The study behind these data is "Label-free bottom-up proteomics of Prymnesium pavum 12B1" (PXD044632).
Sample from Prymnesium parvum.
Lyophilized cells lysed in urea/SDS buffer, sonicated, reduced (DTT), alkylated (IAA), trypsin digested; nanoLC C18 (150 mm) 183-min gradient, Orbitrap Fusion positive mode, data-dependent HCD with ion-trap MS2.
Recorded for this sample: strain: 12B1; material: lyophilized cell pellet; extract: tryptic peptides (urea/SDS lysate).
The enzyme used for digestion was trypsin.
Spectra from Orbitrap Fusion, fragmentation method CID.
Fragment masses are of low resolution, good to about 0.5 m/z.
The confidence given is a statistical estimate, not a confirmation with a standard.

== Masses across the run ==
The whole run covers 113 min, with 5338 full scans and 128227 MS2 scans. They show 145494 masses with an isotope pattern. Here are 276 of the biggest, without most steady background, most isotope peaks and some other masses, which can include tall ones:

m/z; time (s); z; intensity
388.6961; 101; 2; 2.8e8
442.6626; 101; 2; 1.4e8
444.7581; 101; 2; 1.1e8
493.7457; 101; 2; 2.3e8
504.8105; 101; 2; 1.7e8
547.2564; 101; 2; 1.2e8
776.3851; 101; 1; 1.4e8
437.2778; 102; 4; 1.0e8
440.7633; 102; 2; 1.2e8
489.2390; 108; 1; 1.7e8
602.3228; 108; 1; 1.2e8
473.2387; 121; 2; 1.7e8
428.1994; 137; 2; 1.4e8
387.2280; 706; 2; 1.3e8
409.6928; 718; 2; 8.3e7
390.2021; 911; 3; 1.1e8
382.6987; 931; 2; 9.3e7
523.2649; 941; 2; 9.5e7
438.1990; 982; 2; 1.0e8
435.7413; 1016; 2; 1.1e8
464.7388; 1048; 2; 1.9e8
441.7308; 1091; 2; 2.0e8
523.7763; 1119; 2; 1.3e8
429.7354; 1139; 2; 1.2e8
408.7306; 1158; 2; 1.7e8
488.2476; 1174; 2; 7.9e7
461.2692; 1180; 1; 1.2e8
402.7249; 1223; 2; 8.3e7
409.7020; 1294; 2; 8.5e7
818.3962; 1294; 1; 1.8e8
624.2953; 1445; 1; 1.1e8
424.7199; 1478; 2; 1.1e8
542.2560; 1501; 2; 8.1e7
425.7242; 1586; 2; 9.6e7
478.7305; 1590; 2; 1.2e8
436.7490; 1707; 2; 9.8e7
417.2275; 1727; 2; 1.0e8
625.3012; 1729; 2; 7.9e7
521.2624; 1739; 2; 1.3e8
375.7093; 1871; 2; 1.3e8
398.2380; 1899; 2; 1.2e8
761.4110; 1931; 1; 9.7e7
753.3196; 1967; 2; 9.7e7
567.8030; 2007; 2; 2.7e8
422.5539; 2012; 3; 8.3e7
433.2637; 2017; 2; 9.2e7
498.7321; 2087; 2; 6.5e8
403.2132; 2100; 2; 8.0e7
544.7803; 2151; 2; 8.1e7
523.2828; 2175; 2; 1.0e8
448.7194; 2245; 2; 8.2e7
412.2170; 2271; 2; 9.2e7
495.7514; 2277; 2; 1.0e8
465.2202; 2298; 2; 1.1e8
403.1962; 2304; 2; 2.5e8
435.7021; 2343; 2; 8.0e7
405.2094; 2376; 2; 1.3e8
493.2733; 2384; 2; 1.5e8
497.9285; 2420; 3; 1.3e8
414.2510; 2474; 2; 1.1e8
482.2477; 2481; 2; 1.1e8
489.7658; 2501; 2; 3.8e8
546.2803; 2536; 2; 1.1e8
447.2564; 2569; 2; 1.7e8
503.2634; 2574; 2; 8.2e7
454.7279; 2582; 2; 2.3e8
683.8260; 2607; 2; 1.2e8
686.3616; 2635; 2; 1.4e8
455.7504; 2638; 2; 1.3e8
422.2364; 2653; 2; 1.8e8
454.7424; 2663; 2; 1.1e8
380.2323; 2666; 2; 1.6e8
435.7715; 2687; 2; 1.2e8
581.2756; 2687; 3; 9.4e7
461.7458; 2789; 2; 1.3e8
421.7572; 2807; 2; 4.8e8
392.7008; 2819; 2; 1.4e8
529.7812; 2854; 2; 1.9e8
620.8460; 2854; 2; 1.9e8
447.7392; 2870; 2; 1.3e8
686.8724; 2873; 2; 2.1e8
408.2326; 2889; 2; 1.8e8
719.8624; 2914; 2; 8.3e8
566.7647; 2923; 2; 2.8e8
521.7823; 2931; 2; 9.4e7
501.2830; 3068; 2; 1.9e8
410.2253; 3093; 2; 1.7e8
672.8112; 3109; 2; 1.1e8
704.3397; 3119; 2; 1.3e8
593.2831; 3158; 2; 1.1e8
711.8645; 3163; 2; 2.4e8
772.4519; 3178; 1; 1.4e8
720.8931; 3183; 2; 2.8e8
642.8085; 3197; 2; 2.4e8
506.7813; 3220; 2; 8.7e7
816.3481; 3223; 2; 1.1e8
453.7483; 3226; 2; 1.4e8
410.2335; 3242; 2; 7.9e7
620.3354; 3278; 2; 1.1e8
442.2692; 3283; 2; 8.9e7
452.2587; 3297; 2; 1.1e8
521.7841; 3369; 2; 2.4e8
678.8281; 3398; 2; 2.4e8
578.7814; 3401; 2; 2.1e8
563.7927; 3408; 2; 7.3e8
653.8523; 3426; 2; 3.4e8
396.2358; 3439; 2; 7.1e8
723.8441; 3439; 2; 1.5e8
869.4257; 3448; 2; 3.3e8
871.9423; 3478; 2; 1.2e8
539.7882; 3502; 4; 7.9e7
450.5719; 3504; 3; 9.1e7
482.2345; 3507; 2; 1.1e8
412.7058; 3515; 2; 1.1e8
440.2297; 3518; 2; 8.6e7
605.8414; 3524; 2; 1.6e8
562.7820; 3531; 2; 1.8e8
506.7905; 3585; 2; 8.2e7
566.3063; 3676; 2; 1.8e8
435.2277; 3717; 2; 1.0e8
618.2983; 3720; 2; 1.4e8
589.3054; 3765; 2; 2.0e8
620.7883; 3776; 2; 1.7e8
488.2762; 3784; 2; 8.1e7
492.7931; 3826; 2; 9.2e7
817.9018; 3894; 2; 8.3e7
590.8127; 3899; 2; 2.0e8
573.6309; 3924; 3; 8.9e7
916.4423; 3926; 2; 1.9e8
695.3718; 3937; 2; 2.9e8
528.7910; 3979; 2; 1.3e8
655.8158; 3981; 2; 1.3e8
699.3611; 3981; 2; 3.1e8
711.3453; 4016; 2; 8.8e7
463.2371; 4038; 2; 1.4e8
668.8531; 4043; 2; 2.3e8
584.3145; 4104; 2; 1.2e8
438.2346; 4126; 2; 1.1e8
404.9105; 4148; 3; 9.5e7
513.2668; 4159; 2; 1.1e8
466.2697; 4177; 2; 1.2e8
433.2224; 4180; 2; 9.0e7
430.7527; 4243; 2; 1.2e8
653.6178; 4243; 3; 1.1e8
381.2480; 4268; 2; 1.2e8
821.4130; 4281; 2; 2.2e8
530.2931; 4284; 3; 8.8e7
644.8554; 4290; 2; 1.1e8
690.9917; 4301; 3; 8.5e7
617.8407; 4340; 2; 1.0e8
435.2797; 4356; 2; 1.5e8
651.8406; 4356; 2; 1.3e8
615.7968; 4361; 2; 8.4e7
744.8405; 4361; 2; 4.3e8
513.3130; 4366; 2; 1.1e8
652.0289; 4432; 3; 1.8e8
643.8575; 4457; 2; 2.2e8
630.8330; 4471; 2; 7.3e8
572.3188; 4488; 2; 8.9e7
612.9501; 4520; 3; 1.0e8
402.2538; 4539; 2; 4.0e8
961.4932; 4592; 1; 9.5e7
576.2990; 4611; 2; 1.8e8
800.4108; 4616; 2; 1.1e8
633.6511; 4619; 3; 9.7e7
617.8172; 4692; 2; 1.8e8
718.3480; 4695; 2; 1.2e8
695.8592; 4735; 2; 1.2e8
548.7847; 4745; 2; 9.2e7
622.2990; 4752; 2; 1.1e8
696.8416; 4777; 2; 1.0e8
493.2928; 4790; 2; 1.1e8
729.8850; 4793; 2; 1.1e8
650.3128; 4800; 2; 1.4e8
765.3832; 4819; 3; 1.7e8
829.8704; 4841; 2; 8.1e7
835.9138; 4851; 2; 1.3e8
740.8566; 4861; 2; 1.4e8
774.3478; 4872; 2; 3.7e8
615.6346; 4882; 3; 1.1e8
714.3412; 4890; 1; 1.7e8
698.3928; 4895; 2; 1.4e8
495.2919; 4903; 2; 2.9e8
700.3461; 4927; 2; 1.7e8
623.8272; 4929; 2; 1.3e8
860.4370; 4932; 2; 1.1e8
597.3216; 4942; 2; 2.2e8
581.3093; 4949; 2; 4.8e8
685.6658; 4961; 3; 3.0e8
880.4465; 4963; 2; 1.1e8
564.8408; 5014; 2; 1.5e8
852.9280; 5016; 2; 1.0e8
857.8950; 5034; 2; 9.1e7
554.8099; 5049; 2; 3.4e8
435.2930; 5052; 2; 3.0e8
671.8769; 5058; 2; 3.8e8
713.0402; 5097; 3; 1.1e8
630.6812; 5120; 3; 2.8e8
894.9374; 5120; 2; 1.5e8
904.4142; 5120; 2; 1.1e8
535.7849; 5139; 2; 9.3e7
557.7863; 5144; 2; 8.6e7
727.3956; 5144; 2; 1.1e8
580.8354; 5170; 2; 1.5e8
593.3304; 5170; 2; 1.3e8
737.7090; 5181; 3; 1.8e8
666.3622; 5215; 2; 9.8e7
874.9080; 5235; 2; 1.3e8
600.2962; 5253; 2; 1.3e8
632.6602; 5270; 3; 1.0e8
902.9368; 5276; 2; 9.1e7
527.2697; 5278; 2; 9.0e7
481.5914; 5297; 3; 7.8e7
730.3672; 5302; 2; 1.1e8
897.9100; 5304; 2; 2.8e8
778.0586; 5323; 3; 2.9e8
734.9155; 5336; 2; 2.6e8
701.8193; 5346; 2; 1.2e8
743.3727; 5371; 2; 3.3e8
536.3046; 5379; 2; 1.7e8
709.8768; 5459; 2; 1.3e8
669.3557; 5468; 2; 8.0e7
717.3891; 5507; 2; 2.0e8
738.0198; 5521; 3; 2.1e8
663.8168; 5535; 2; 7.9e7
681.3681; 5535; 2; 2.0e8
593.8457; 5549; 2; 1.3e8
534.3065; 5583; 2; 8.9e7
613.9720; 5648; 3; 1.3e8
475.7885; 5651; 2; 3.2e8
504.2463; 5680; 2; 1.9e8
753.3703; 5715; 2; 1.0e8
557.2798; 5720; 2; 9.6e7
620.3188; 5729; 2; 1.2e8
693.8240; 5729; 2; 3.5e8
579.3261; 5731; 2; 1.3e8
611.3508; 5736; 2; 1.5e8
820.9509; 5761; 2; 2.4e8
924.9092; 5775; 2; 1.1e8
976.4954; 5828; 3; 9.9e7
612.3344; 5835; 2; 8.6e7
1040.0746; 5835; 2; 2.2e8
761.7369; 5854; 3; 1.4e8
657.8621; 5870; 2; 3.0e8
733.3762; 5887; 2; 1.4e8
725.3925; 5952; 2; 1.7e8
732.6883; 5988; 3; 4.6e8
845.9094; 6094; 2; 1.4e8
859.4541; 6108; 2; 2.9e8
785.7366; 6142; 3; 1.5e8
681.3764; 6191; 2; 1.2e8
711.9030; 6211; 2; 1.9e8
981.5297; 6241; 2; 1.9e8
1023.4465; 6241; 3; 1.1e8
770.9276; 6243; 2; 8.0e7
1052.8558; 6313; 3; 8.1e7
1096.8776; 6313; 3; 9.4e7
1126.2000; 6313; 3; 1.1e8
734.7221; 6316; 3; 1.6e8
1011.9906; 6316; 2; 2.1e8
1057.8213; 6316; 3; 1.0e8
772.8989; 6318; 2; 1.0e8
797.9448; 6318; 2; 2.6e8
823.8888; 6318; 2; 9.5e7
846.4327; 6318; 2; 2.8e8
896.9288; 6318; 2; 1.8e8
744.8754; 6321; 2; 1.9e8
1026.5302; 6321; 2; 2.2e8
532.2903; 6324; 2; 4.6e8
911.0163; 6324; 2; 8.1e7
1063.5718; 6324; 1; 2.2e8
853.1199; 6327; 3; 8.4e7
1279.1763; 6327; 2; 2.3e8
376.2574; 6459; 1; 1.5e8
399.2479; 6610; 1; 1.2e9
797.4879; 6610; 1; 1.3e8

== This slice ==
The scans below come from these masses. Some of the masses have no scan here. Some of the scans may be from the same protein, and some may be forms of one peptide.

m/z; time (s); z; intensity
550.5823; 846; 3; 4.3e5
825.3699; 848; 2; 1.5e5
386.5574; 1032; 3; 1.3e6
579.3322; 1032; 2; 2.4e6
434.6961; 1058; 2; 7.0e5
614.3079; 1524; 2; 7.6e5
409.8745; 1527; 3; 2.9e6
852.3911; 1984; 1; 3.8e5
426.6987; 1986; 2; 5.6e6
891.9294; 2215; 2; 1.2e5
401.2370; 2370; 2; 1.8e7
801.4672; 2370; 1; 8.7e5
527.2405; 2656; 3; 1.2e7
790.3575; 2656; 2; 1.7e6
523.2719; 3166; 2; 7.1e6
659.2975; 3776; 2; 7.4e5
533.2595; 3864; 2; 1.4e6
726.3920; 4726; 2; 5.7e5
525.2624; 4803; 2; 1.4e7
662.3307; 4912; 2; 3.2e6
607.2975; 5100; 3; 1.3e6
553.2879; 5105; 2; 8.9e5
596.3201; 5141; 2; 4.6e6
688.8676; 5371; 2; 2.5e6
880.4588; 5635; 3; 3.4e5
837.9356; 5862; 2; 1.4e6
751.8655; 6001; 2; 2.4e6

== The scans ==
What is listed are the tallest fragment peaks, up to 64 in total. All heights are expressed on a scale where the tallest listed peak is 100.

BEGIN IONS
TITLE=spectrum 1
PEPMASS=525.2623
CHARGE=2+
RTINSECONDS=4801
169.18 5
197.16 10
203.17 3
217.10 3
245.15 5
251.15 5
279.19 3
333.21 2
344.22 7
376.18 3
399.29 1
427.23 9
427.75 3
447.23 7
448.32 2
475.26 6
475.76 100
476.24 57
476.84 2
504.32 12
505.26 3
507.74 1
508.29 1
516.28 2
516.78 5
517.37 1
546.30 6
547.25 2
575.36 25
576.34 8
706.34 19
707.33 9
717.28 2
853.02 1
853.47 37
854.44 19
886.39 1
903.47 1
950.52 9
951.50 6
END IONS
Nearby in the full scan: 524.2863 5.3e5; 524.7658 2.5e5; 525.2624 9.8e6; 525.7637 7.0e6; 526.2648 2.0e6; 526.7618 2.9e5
Top hit: VPFMAGNWK (confidence 99%)
Source protein: Triosephosphate isomerase (AB1Y20_005136, A0AB34J5P9)
Peaks accounted for:
169.18 a(2)
197.16 b(2)
333.21 y(2)
344.22 b(3)
427.23 y(7)(2+)
447.23 y(3)
448.32 y(3) iso1
475.26 b(4)
475.76 y(8)(2+)
504.32 y(4)
505.26 y(4) iso1
516.28 prec-18(2+)
546.30 b(5)
547.25 b(5) iso1
575.36 y(5)
576.34 y(5) iso1
706.34 y(6)
707.33 y(6) iso1
853.47 y(7)
854.44 y(7) iso1
886.39 b(8)-17
903.47 b(8)
950.52 y(8)
951.50 y(8) iso1

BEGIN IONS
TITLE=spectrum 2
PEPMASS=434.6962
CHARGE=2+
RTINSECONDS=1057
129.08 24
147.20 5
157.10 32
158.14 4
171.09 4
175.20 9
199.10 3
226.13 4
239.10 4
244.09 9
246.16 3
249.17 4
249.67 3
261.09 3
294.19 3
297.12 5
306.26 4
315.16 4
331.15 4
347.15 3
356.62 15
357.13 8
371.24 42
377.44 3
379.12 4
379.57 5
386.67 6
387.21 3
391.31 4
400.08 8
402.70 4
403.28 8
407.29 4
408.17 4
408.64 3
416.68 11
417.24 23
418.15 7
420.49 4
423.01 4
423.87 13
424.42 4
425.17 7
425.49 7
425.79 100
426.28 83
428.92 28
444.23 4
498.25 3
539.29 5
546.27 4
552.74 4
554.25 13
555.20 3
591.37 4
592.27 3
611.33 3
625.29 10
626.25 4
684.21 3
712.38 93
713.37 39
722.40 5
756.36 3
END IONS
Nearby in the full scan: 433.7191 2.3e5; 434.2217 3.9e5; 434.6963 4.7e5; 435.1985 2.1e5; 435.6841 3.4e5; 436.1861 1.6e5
Top hit: GVSAEM(ox)MK (confidence 55%); else GVSAEMM(ox)K (confidence 40%)
These differ only in where the modification sits.
Source protein: Triosephosphate isomerase (AB1Y20_005136, A0AB34J5P9)
Peaks accounted for under the best match:
129.08 a(2) or y(1)-18
147.20 y(1)
157.10 b(2)
226.13 b(3)-18
244.09 b(3)
261.09 y(2)-17
297.12 b(4)-18
315.16 b(4)
356.62 y(6)(2+)
408.17 y(3)-17
425.17 y(3)
425.79 prec-18(2+)
444.23 b(5)
554.25 y(4)
555.20 y(4) iso1
591.37 b(6)
625.29 y(5)
626.25 y(5) iso1
712.38 y(6)
713.37 y(6) iso1
722.40 b(7)

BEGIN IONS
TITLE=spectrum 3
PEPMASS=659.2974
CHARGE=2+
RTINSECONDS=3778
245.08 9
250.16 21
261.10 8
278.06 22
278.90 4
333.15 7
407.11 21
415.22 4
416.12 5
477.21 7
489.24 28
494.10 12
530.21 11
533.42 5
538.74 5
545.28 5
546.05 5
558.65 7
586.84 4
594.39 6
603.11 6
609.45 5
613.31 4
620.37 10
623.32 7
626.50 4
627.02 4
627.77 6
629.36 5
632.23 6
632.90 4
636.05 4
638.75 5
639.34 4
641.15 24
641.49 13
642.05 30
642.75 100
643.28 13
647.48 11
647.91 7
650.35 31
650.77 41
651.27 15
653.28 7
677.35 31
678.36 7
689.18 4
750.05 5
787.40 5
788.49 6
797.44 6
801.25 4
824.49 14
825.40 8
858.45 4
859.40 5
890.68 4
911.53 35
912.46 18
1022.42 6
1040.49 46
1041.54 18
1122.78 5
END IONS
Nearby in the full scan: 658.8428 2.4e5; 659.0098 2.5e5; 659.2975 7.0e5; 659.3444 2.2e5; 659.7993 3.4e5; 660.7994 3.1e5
Top hit: NYESFGSSLGEK (confidence 99%)
Source protein: Uncharacterized protein (AB1Y20_018017, A0AB34JQK3)
Peaks accounted for:
250.16 a(2)
261.10 b(2)-17
278.06 b(2)
333.15 y(3)
407.11 b(3)
477.21 b(4)-17
494.10 b(4)
533.42 y(5)
613.31 a(5)
620.37 y(6)
623.32 b(5)-18
641.15 b(5)
650.77 prec-18(2+)
677.35 y(7)
678.36 y(7) iso1
824.49 y(8)
825.40 y(8) iso1
911.53 y(9)
912.46 y(9) iso1
1022.42 y(10)-18
1040.49 y(10)
1041.54 y(10) iso1

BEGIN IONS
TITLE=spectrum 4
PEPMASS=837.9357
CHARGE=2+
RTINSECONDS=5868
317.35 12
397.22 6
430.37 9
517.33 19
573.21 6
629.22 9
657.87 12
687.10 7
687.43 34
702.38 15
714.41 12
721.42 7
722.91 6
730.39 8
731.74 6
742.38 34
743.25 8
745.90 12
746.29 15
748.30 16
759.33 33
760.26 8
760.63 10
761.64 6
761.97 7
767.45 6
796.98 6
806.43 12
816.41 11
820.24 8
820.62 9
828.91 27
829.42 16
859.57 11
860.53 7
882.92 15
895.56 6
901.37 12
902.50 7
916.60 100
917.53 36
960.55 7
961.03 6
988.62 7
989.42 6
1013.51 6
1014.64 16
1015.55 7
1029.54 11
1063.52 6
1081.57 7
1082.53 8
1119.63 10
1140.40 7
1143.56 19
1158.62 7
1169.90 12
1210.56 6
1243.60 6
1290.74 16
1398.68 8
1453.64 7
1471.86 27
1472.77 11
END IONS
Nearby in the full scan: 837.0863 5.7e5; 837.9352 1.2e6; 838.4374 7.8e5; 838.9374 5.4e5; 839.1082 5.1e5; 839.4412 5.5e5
Top hit: AAELM(ox)NIGGDGLSLLGK (confidence 99%)
Source protein: Methyltransferase type 11 domain-containing protein (AB1Y20_001905, A0AB34J6E6)
Peaks accounted for:
317.35 y(3)
430.37 y(4)
517.33 y(5)
629.22 b(6)-17
687.43 y(7)
702.38 y(14)(2+)
742.38 b(7)-17
743.25 b(7)-17 iso1
759.33 b(7)
760.26 b(7) iso1
816.41 b(8)
828.91 prec-18(2+)
859.57 y(9)
860.53 y(9) iso1
916.60 y(10)
917.53 y(10) iso1
960.55 a(10)
988.62 b(10)
1029.54 y(11)
1143.56 y(12)
1158.62 b(12)
1290.74 y(13)
1453.64 b(15)-18
1471.86 b(15)
1472.77 b(15) iso1

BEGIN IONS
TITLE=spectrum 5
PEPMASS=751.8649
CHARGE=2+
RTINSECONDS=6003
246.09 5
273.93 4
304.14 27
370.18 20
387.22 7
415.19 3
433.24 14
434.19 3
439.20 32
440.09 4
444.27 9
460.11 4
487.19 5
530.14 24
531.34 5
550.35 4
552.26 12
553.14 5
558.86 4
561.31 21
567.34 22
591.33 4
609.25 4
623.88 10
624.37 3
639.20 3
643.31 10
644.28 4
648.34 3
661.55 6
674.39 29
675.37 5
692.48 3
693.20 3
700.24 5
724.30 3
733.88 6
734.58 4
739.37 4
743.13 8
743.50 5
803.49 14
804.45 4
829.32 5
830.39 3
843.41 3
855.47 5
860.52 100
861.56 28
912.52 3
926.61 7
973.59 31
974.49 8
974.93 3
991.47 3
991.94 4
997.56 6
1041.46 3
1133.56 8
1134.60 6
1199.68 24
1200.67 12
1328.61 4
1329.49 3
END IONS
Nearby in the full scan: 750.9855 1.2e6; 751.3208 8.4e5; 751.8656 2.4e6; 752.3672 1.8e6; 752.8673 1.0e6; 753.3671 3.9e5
Top hit: C(pyrocam)ILC(cam)IGELKEER (confidence 75%)
Source protein: Triosephosphate isomerase (AB1Y20_005136, A0AB34J5P9), if the peptide is right
Peaks accounted for:
304.14 y(2)
370.18 b(3)
415.19 y(3)-18
433.24 y(3)
434.19 y(3) iso1
530.14 b(4)
561.31 y(4)
567.34 y(9)(2+)
623.88 y(10)(2+)
643.31 b(5)
644.28 b(5) iso1
674.39 y(5)
675.37 y(5) iso1
700.24 b(6)
743.13 prec-18(2+)
803.49 y(6)
804.45 y(6) iso1
829.32 b(7)
830.39 b(7) iso1
843.41 y(7)-17
860.52 y(7)
861.56 y(7) iso1
973.59 y(8)
974.49 y(8) iso1
1133.56 y(9)
1134.60 y(9) iso1
1199.68 b(10)
1200.67 b(10) iso1
1328.61 b(11)
1329.49 b(11) iso1

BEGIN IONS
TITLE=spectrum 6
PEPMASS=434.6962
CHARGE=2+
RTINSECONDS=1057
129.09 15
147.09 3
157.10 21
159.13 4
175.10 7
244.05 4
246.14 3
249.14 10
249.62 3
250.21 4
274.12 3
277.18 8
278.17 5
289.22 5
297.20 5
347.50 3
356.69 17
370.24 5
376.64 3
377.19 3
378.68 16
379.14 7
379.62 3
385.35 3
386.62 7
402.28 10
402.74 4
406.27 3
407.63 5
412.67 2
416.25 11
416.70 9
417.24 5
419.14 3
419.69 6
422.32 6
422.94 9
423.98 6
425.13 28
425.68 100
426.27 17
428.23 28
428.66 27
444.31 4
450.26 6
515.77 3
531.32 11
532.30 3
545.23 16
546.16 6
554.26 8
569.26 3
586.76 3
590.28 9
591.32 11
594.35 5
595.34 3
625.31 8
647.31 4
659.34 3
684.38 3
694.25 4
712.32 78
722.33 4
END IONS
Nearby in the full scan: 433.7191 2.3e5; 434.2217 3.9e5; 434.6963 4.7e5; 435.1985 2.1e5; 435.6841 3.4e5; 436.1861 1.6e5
Top hit: GVSAEM(ox)MK (confidence 95%)
Source protein: Triosephosphate isomerase (AB1Y20_005136, A0AB34J5P9)
Peaks accounted for:
129.09 a(2) or y(1)-18
147.09 y(1)
157.10 b(2)
297.20 b(4)-18
356.69 y(6)(2+)
416.25 a(5)
425.13 y(3)
425.68 prec-18(2+)
444.31 b(5)
554.26 y(4)
591.32 b(6)
625.31 y(5)
712.32 y(6)
722.33 b(7)

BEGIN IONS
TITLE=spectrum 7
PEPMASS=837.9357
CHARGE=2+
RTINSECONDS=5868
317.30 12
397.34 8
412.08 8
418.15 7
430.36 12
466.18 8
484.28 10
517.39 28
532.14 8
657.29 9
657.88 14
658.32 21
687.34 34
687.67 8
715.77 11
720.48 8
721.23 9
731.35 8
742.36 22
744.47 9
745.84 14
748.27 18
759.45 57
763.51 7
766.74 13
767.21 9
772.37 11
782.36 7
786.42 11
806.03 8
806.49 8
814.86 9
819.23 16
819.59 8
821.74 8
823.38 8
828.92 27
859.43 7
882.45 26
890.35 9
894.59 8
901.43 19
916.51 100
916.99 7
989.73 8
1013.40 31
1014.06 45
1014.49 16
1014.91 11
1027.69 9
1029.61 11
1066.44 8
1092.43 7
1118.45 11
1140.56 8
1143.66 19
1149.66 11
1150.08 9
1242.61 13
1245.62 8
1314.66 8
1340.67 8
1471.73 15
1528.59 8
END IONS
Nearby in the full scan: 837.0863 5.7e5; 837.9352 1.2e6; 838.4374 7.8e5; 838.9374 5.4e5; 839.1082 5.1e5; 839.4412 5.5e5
Same precursor as scan 4 and at about the same time. Recurring here: scan 4's y(3), y(4), y(5), y(7), y(9), y(10), y(11) and y(12).
Top hit: AAELM(ox)NIGGDGLSLLGK (confidence 99%)
Source protein: Methyltransferase type 11 domain-containing protein (AB1Y20_001905, A0AB34J6E6)
Peaks accounted for:
317.30 y(3)
430.36 y(4)
517.39 y(5)
532.14 b(5)
687.34 y(7)
731.35 a(7)
742.36 b(7)-17
759.45 b(7)
767.21 y(15)(2+)
828.92 prec-18(2+)
859.43 y(9)
916.51 y(10)
1029.61 y(11)
1140.56 b(12)-18
1143.66 y(12)
1245.62 b(13)
1340.67 b(14)-18
1471.73 b(15)

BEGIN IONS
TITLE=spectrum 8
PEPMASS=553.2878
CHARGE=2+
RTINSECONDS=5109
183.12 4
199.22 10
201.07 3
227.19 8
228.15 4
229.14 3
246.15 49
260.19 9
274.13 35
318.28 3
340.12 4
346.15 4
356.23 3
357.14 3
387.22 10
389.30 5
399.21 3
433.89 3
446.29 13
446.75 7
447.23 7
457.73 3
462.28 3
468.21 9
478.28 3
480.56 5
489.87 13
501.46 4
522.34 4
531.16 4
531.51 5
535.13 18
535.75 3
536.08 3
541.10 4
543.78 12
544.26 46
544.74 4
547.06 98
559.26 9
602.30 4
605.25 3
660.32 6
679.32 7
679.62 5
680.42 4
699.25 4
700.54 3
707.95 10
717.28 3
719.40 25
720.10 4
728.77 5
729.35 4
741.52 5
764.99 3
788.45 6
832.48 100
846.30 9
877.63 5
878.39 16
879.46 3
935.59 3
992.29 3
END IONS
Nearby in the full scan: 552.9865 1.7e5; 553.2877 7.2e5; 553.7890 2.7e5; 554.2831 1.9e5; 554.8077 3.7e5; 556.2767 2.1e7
Top hit: C(cam)ILC(cam)IGELK (confidence 99%)
Source protein: Triosephosphate isomerase (AB1Y20_005136, A0AB34J5P9)
Peaks accounted for:
246.15 a(2)
260.19 y(2)
274.13 b(2)
387.22 b(3)
389.30 y(3)
446.29 y(4)
544.26 prec-18(2+)
547.06 b(4)
559.26 y(5)
660.32 b(5)
699.25 b(6)-18
717.28 b(6)
719.40 y(6)
832.48 y(7)
846.30 b(7)

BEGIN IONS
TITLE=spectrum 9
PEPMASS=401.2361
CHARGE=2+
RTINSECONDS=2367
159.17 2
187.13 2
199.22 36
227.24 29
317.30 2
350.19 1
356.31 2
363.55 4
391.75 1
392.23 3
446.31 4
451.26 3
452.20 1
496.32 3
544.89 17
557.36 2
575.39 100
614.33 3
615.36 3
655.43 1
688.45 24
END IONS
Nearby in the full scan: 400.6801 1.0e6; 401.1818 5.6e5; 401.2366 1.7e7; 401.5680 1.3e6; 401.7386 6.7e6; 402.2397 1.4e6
Top hit: ILEEGLK (confidence 85%)
Source protein: Triosephosphate isomerase (AB1Y20_005136, A0AB34J5P9)
Peaks accounted for:
199.22 a(2)
227.24 b(2)
317.30 y(3)
356.31 b(3)
392.23 prec-18(2+)
446.31 y(4)
557.36 y(5)-18
575.39 y(5)
655.43 b(6)
688.45 y(6)

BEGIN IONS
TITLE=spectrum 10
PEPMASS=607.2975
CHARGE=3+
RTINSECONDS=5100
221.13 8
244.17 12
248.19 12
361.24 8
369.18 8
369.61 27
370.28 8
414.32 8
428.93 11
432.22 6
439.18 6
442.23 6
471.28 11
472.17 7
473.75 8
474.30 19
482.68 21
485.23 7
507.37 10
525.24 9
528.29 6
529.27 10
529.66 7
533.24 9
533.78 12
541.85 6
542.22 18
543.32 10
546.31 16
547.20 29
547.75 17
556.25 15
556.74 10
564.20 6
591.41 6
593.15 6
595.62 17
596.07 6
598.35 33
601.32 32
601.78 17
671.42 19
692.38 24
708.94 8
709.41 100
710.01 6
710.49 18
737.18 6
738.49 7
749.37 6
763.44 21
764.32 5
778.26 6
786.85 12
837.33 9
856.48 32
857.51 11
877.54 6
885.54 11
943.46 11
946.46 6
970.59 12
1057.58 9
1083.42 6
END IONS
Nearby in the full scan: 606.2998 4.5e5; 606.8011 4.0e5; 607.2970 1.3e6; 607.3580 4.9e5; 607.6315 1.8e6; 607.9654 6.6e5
Top hit: KYDADVANSFYNLATK (confidence 99%)
Source protein: Methyltransferase type 11 domain-containing protein (AB1Y20_001905, A0AB34J6E6)
Peaks accounted for:
248.19 y(2)
414.32 y(4)-18
428.93 y(7)(2+)
432.22 y(4)
439.18 b(8)(2+)
473.75 b(9)-18(2+)
482.68 b(9)(2+)
528.29 y(5)-18
529.27 y(9)(2+) or y(5)-17
546.31 y(5)
556.74 b(10)(2+)
593.15 b(5)
601.32 prec-18(3+)
692.38 b(6)
709.41 y(6)
763.44 b(7)
764.32 b(7) iso1
786.85 b(14)(2+)
837.33 b(15)(2+) or y(15)-18(2+)
856.48 y(7)
857.51 y(7) iso1
877.54 b(8)
943.46 y(8)
946.46 b(9)-18
1057.58 y(9)

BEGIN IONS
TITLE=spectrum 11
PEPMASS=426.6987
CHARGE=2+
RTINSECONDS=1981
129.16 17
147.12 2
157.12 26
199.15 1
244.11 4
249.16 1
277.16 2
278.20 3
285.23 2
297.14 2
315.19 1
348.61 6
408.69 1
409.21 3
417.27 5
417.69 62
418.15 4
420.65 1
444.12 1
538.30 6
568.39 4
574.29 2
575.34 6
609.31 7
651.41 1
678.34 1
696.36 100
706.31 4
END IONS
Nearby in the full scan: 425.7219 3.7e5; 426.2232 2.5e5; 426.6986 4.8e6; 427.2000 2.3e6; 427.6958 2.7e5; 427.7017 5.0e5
Compared with scan 6, this peptide measures about 16.00 Da lighter. The peaks in common include that scan's b(2) and y(1). Shifted by that mass: that scan's b(6) to 575.34, b(7) to 706.31, y(3) to 409.21, y(4) to 538.30, y(5) to 609.31.
Top hit: GVSAEMMK (confidence 99%)
Source protein: Triosephosphate isomerase (AB1Y20_005136, A0AB34J5P9)
Peaks accounted for:
129.16 a(2) or y(1)-18
147.12 y(1)
157.12 b(2)
244.11 b(3)
278.20 y(2)
297.14 b(4)-18
315.19 b(4)
348.61 y(6)(2+)
409.21 y(3)
417.69 prec-18(2+)
538.30 y(4)
575.34 b(6)
609.31 y(5)
696.36 y(6)
706.31 b(7)

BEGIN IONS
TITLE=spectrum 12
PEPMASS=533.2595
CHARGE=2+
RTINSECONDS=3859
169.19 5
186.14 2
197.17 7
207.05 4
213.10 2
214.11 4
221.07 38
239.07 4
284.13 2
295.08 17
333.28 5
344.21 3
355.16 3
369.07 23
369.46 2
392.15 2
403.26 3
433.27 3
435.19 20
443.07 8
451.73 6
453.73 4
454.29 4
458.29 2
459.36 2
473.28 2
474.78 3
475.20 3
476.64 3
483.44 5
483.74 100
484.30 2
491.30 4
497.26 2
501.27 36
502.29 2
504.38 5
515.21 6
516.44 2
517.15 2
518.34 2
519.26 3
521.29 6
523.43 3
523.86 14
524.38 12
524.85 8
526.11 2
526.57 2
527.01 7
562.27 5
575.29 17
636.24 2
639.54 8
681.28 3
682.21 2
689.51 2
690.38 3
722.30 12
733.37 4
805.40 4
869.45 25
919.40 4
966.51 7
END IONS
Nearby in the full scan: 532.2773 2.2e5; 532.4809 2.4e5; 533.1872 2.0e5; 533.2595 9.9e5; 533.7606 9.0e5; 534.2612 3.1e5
Relative to scan 1, this peptide measures about 15.99 Da heavier. Shared peaks include that scan's b(2), b(3), y(2), y(4) and y(5). Shifted by that mass: scan 1's b(4) to 491.30, b(5) to 562.27, b(8) to 919.40, y(6) to 722.30, y(7) to 869.45.
Top hit: VPFM(ox)AGNWK (confidence 99%)
Source protein: Triosephosphate isomerase (AB1Y20_005136, A0AB34J5P9)
Peaks accounted for:
169.19 a(2)
197.17 b(2)
333.28 y(2)
344.21 b(3)
435.19 y(7)(2+)
473.28 b(4)-18
483.74 y(8)(2+)
491.30 b(4)
504.38 y(4)
524.38 prec-18(2+)
562.27 b(5)
575.29 y(5)
722.30 y(6)
733.37 b(7)
869.45 y(7)
919.40 b(8)
966.51 y(8)

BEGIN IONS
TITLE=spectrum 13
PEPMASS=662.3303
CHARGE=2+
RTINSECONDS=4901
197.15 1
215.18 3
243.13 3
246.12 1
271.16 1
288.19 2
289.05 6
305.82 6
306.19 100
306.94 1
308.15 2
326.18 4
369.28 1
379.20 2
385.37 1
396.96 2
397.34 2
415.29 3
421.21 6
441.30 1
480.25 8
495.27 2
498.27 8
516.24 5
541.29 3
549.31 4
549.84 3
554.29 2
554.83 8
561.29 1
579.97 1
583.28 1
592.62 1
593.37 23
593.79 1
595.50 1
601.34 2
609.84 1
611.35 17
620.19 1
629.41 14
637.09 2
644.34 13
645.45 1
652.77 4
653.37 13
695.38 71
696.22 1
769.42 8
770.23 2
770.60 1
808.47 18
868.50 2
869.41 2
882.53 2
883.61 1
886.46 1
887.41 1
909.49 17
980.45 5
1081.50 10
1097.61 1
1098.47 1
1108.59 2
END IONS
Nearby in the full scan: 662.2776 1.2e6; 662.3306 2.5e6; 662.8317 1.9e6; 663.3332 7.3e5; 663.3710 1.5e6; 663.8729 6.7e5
Top hit: EITATLPEYMR (confidence 99%)
Source protein: Methyltransferase type 11 domain-containing protein (AB1Y20_001905, A0AB34J6E6)
Peaks accounted for:
215.18 a(2)
243.13 b(2)
288.19 y(2)-18
289.05 y(2)-17
306.19 y(2)
326.18 b(3)-18
397.34 b(4)-18
415.29 b(4)
498.27 b(5)-18
516.24 b(5)
541.29 y(9)(2+)
611.35 b(6)-18
629.41 b(6)
653.37 prec-18(2+)
695.38 y(5)
696.22 y(5) iso1
808.47 y(6)
909.49 y(7)
980.45 y(8)
1081.50 y(9)

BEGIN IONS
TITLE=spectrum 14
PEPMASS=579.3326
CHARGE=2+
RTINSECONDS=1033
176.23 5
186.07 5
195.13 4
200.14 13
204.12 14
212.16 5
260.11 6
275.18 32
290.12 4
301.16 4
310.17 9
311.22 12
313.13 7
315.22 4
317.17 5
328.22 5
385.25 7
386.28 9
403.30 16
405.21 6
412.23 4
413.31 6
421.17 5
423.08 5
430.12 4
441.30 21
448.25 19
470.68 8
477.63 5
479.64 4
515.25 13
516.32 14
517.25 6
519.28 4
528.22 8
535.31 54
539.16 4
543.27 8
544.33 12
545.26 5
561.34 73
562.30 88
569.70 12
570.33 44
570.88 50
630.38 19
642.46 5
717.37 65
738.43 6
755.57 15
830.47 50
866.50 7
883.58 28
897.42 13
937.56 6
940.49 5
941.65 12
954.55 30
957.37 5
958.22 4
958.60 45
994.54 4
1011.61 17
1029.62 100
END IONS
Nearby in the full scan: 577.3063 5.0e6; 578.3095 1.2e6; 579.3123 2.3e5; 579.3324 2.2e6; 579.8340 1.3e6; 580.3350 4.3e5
Top hit: KAQLSNIQAGK (confidence 99%)
Source protein: T-complex protein 1 subunit gamma (AB1Y20_007381, A0AB34IXD6)
Peaks accounted for:
186.07 y(2)-18
200.14 b(2)
204.12 y(2)
275.18 y(3)
310.17 b(3)-18
311.22 b(3)-17
328.22 b(3)
385.25 y(4)-18
386.28 y(4)-17
403.30 y(4)
413.31 a(4)
441.30 b(4)
515.25 y(10)(2+)
516.32 y(5)
517.25 y(5) iso1
528.22 b(5)
570.33 prec-18(2+)
630.38 y(6)
642.46 b(6)
717.37 y(7)
738.43 b(7)-17
755.57 b(7)
830.47 y(8)
866.50 b(8)-17
883.58 b(8)
937.56 b(9)-17
940.49 y(9)-18
954.55 b(9)
958.60 y(9)
994.54 b(10)-17
1011.61 b(10)
1029.62 y(10)

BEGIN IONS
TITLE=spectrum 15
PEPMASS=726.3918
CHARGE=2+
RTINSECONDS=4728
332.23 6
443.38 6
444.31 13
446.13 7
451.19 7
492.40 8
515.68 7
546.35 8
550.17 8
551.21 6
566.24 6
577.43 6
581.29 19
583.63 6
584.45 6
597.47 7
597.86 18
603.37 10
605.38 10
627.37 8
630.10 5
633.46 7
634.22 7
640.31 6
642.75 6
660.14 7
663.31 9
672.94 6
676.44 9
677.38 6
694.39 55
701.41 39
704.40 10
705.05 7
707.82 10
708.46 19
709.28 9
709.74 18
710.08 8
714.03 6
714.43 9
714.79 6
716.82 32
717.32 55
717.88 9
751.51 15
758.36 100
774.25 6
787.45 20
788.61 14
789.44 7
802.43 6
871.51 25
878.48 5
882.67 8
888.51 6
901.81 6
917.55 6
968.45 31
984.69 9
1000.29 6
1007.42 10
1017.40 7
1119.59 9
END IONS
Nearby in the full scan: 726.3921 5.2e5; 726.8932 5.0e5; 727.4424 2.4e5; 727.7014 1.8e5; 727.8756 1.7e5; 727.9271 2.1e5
Top hit: ADAPLLLGPSNVER (confidence 90%)
Source protein: mRNA (2'-O-methyladenosine-N(6)-)-methyltransferase (AB1Y20_017232, A0AB34I7F5)
Peaks accounted for:
581.29 b(6)
597.86 y(11)(2+)
633.46 y(12)(2+)
676.44 b(7)-18
694.39 b(7)
701.41 y(6)
717.32 prec-18(2+)
751.51 b(8)
758.36 y(7)
871.51 y(8)
917.55 b(10)-18
984.69 y(9)

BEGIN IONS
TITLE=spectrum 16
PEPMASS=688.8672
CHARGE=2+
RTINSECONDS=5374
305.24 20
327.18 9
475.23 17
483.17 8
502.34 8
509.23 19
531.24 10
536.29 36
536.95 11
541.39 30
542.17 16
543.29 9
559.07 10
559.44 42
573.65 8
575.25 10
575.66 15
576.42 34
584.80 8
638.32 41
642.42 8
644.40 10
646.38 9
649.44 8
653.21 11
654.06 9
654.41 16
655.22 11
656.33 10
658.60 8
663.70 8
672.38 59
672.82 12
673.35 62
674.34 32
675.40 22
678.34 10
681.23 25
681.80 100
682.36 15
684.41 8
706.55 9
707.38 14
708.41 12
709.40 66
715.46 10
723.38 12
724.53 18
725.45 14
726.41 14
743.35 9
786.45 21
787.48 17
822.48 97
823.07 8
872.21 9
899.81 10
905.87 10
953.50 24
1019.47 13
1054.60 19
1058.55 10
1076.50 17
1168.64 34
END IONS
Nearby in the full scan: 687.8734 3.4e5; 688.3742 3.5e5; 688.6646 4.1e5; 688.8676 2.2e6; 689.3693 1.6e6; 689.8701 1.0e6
Top hit: no peptide assigned

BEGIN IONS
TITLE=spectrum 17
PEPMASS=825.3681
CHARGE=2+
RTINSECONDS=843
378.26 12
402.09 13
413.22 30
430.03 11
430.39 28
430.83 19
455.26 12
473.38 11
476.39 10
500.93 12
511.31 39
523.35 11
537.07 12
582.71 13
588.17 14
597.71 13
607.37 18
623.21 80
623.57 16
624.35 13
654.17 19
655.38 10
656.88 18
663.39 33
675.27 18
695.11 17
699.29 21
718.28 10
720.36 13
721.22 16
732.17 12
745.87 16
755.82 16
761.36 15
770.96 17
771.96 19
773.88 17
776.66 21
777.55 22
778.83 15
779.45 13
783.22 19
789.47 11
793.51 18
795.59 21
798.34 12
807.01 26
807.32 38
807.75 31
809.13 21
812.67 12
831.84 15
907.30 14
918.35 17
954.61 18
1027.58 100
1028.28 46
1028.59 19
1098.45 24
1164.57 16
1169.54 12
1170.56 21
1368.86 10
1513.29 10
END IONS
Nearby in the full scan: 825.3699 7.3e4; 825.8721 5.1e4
Top hit: HGSQAAAPPPEDEEKS (confidence 90%)
Source protein: T-complex protein 1 subunit gamma (AB1Y20_007381, A0AB34IXD6)
Peaks accounted for:
607.37 y(5)
623.21 b(7)
718.28 y(6)-18
720.36 b(8)
1027.58 y(9)
1098.45 y(10)
1169.54 y(11)

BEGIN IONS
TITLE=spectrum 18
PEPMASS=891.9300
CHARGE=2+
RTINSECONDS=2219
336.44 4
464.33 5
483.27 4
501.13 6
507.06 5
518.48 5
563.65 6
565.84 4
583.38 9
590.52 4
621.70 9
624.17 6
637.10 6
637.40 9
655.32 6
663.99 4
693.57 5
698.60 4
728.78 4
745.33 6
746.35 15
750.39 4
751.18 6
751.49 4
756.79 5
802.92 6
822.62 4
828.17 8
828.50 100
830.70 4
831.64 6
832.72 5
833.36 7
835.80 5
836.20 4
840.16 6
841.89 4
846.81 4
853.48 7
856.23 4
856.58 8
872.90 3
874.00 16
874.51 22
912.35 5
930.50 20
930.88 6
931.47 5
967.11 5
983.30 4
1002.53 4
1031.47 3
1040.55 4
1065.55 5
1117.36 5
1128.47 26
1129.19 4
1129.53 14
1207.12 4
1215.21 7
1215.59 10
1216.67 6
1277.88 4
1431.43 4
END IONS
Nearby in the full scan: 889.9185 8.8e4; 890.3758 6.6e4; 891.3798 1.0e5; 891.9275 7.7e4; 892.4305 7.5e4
Top hit: APIASGASPTPN(deam)GNSSRPT (confidence 90%)
Source protein: Uncharacterized protein (AB1Y20_018017, A0AB34JQK3)
Peaks accounted for:
637.40 b(8)-18
655.32 b(8)
751.49 y(16)(2+)
833.36 y(8)
853.48 b(10)
856.58 y(18)(2+)
912.35 y(9)-18
930.50 y(9)
1031.47 y(10)
1065.55 b(12)
1128.47 y(11)
1215.59 y(12)
1216.67 y(12) iso1

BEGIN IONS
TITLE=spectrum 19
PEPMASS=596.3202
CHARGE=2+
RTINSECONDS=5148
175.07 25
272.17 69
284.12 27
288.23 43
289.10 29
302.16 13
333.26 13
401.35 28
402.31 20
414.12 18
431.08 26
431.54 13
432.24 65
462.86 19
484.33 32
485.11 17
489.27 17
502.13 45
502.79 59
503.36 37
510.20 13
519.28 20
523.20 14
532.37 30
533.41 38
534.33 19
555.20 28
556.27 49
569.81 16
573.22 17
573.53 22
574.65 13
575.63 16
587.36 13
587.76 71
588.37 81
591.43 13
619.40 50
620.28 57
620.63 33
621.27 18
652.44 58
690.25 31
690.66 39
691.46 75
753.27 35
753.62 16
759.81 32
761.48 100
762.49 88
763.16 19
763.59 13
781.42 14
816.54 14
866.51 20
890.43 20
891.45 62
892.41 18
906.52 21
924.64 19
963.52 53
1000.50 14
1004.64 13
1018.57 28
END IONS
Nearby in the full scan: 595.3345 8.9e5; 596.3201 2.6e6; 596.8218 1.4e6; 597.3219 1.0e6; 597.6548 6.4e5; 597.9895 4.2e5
Top hit: TSIEAASMLLR (confidence 99%)
Source protein: T-complex protein 1 subunit gamma (AB1Y20_007381, A0AB34IXD6)
Peaks accounted for:
175.07 y(1)
284.12 b(3)-18
288.23 y(2)
302.16 b(3)
401.35 y(3)
532.37 y(4)
573.22 b(6)
587.36 prec-18(2+)
619.40 y(5)
690.25 y(6)
761.48 y(7)
890.43 y(8)

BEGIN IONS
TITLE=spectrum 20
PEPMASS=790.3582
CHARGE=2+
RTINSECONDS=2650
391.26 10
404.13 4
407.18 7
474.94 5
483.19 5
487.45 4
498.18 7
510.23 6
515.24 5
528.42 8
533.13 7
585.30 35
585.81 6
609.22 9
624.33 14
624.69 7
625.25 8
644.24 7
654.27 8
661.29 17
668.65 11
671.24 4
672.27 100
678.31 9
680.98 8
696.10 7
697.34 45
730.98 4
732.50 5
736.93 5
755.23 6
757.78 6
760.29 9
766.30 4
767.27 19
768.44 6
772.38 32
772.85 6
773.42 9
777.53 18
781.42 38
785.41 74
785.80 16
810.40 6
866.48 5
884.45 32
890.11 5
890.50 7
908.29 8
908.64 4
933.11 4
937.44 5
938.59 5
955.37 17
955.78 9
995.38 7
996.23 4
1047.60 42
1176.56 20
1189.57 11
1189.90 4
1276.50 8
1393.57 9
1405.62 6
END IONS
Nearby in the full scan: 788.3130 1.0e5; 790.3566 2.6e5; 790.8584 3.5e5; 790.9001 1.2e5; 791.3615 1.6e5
Top hit: SVGC(cam)EYVLSGHSER (confidence 99%)
Source protein: Triosephosphate isomerase (AB1Y20_005136, A0AB34J5P9)
Peaks accounted for:
391.26 y(3)
404.13 b(4)
510.23 y(4)-18
515.24 b(5)-18
533.13 b(5)
585.30 y(5)
654.27 y(6)-18
672.27 y(6)
678.31 b(6)-18
697.34 y(12)(2+)
781.42 prec-18(2+)
785.41 y(7)
866.48 y(8)-18
884.45 y(8)
890.50 b(8)-18
908.29 b(8)
995.38 b(9)
996.23 b(9) iso1
1047.60 y(9)
1176.56 y(10)
1189.57 b(11)
1276.50 b(12)
1393.57 y(12)
1405.62 b(13)

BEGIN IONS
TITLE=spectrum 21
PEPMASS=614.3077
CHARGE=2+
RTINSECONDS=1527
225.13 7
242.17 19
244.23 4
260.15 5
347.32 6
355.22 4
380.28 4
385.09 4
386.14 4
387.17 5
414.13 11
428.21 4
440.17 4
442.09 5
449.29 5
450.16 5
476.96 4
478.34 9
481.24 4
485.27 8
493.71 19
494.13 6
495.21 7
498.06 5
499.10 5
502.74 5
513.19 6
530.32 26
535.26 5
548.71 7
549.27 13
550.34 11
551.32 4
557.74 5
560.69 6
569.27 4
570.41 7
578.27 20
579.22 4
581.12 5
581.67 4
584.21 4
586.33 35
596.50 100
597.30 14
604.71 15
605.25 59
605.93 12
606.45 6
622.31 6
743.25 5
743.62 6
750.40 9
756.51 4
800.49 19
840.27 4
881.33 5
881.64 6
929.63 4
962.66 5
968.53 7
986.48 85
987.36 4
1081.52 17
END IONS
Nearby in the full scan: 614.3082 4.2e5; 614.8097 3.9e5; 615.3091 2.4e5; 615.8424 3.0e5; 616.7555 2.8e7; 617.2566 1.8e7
Top hit: LQGEGHQMSIK (confidence 99%)
Source protein: Methyltransferase type 11 domain-containing protein (AB1Y20_001905, A0AB34J6E6)
Peaks accounted for:
225.13 b(2)-17
242.17 b(2)
260.15 y(2)
347.32 y(3)
428.21 b(4)
478.34 y(4)
485.27 b(5)
493.71 y(9)(2+)
605.25 prec-18(2+)
622.31 b(6)
750.40 b(7)
800.49 y(7)
881.33 b(8)
929.63 y(8)
986.48 y(9)
987.36 y(9) iso1
1081.52 b(10)

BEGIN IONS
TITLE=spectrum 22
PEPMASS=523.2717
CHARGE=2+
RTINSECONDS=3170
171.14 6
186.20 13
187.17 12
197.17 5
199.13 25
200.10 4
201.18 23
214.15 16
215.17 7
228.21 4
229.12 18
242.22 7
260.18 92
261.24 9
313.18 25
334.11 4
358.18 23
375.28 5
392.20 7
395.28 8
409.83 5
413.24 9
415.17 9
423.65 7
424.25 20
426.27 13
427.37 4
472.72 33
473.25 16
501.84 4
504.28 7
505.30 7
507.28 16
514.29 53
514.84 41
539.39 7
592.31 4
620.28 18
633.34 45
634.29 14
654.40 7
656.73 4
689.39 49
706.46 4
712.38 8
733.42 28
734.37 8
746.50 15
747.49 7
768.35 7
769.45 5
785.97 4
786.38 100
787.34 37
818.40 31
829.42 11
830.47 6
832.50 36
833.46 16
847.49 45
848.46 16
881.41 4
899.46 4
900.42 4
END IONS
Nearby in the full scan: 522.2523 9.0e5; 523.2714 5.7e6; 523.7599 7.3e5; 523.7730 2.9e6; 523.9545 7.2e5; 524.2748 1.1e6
Top hit: TPTIEEDLK (confidence 99%)
Source protein: Methyltransferase type 11 domain-containing protein (AB1Y20_001905, A0AB34J6E6)
Peaks accounted for:
171.14 a(2)
199.13 b(2)
242.22 y(2)-18
260.18 y(2)
358.18 y(3)-17
375.28 y(3)
395.28 b(4)-18
413.24 b(4)
424.25 y(7)(2+)
472.72 y(8)(2+)
504.28 y(4)
514.29 prec-18(2+)
633.34 y(5)
634.29 y(5) iso1
746.50 y(6)
747.49 y(6) iso1
768.35 b(7)-18
786.38 b(7)
787.34 b(7) iso1
829.42 y(7)-18
847.49 y(7)
848.46 y(7) iso1
881.41 b(8)-18
899.46 b(8)

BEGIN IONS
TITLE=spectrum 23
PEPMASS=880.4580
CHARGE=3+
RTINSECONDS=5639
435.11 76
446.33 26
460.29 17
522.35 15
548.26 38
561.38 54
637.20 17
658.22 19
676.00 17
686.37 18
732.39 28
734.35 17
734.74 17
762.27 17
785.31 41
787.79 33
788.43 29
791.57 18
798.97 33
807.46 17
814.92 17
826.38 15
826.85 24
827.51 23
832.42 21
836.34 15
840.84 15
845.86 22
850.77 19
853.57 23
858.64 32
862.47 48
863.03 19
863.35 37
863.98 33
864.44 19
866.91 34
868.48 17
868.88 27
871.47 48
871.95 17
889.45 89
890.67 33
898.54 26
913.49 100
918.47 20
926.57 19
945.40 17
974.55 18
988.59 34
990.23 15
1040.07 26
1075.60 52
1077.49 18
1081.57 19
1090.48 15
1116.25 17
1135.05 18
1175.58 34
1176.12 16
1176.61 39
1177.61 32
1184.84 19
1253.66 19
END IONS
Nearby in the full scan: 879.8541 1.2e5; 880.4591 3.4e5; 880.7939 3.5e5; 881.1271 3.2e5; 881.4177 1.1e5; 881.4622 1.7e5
Top hit: VRPADFVQPADGPITSVTNLTSTPR (confidence 99%)
Source protein: Proteasome inhibitor PI31 subunit (AB1Y20_002696, A0AB34JB47)
Peaks accounted for:
460.29 y(4)
561.38 y(5)
676.00 b(13)(2+)
686.37 b(6)
732.39 b(14)(2+)
785.31 b(7)
788.43 y(7)
826.38 b(16)(2+)
863.98 y(17)(2+)
866.91 b(17)-18(2+)
889.45 y(8)
913.49 b(8)
926.57 b(18)(2+)
974.55 b(19)-18(2+)
988.59 y(9)
1040.07 b(20)(2+)
1075.60 y(10)
1081.57 b(10)
1090.48 b(21)(2+)
1175.58 b(23)-18(2+)
1176.61 y(11)
1177.61 y(11) iso1
1184.84 b(23)(2+)
1253.66 b(12)

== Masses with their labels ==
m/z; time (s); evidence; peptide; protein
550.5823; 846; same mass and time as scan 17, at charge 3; HGSQAAAPPPEDEEKS; T-complex protein 1 subunit gamma (A0AB34IXD6)
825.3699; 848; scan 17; HGSQAAAPPPEDEEKS; T-complex protein 1 subunit gamma (A0AB34IXD6)
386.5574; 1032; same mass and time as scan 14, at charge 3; KAQLSNIQAGK; T-complex protein 1 subunit gamma (A0AB34IXD6)
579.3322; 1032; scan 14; KAQLSNIQAGK; T-complex protein 1 subunit gamma (A0AB34IXD6)
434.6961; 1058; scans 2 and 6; GVSAEM(ox)MK; Triosephosphate isomerase (A0AB34J5P9)
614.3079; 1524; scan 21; LQGEGHQMSIK; Methyltransferase type 11 domain-containing protein (A0AB34J6E6)
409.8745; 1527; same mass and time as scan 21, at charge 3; LQGEGHQMSIK; Methyltransferase type 11 domain-containing protein (A0AB34J6E6)
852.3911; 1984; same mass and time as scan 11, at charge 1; GVSAEMMK; Triosephosphate isomerase (A0AB34J5P9)
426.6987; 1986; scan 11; GVSAEMMK; Triosephosphate isomerase (A0AB34J5P9)
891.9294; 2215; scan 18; APIASGASPTPN(deam)GNSSRPT; Uncharacterized protein (A0AB34JQK3)
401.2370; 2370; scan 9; ILEEGLK; Triosephosphate isomerase (A0AB34J5P9)
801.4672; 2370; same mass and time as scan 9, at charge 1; ILEEGLK; Triosephosphate isomerase (A0AB34J5P9)
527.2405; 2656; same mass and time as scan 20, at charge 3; SVGC(cam)EYVLSGHSER; Triosephosphate isomerase (A0AB34J5P9)
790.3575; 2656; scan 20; SVGC(cam)EYVLSGHSER; Triosephosphate isomerase (A0AB34J5P9)
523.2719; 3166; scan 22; TPTIEEDLK; Methyltransferase type 11 domain-containing protein (A0AB34J6E6)
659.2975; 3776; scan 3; NYESFGSSLGEK; Uncharacterized protein (A0AB34JQK3)
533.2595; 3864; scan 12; VPFM(ox)AGNWK; Triosephosphate isomerase (A0AB34J5P9)
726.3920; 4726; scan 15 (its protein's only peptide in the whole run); ADAPLLLGPSNVER; mRNA (2'-O-methyladenosine-N(6)-)-methyltransferase (A0AB34I7F5) (rests on one peptide)
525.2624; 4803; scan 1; VPFMAGNWK; Triosephosphate isomerase (A0AB34J5P9)
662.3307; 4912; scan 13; EITATLPEYMR; Methyltransferase type 11 domain-containing protein (A0AB34J6E6)
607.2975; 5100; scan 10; KYDADVANSFYNLATK; Methyltransferase type 11 domain-containing protein (A0AB34J6E6)
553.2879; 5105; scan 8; C(cam)ILC(cam)IGELK; Triosephosphate isomerase (A0AB34J5P9)
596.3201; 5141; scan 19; TSIEAASMLLR; T-complex protein 1 subunit gamma (A0AB34IXD6)
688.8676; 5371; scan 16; unknown; -
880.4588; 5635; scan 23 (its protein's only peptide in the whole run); VRPADFVQPADGPITSVTNLTSTPR; Proteasome inhibitor PI31 subunit (A0AB34JB47) (rests on one peptide)
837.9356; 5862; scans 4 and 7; AAELM(ox)NIGGDGLSLLGK; Methyltransferase type 11 domain-containing protein (A0AB34J6E6)
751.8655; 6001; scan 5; C(pyrocam)ILC(cam)IGELKEER (uncertain); Triosephosphate isomerase (A0AB34J5P9), if the peptide is right

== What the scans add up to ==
- Scans 1, 2, 6, 8, 9, 11, 12 and 20: 5 peptides of Triosephosphate isomerase (AB1Y20_005136, A0AB34J5P9). These scans cover residues 34-42, 116-129, 147-162 and 184-191 of its 283 residues. Scan 5 may belong here too.
- Scans 3 and 18: 2 peptides of Uncharacterized protein (AB1Y20_018017, A0AB34JQK3). These scans cover residues 28-39 and 572-590 of its 590 residues.
- Scans 4, 7, 10, 13, 21 and 22: 5 peptides of Methyltransferase type 11 domain-containing protein (AB1Y20_001905, A0AB34J6E6). These scans cover residues 239-254, 270-280, 335-345, 432-440 and 517-533 of its 551 residues.
- Scans 14, 17 and 19: 3 peptides of T-complex protein 1 subunit gamma (AB1Y20_007381, A0AB34IXD6). These scans cover residues 23-33, 510-520 and 534-549 of its 549 residues.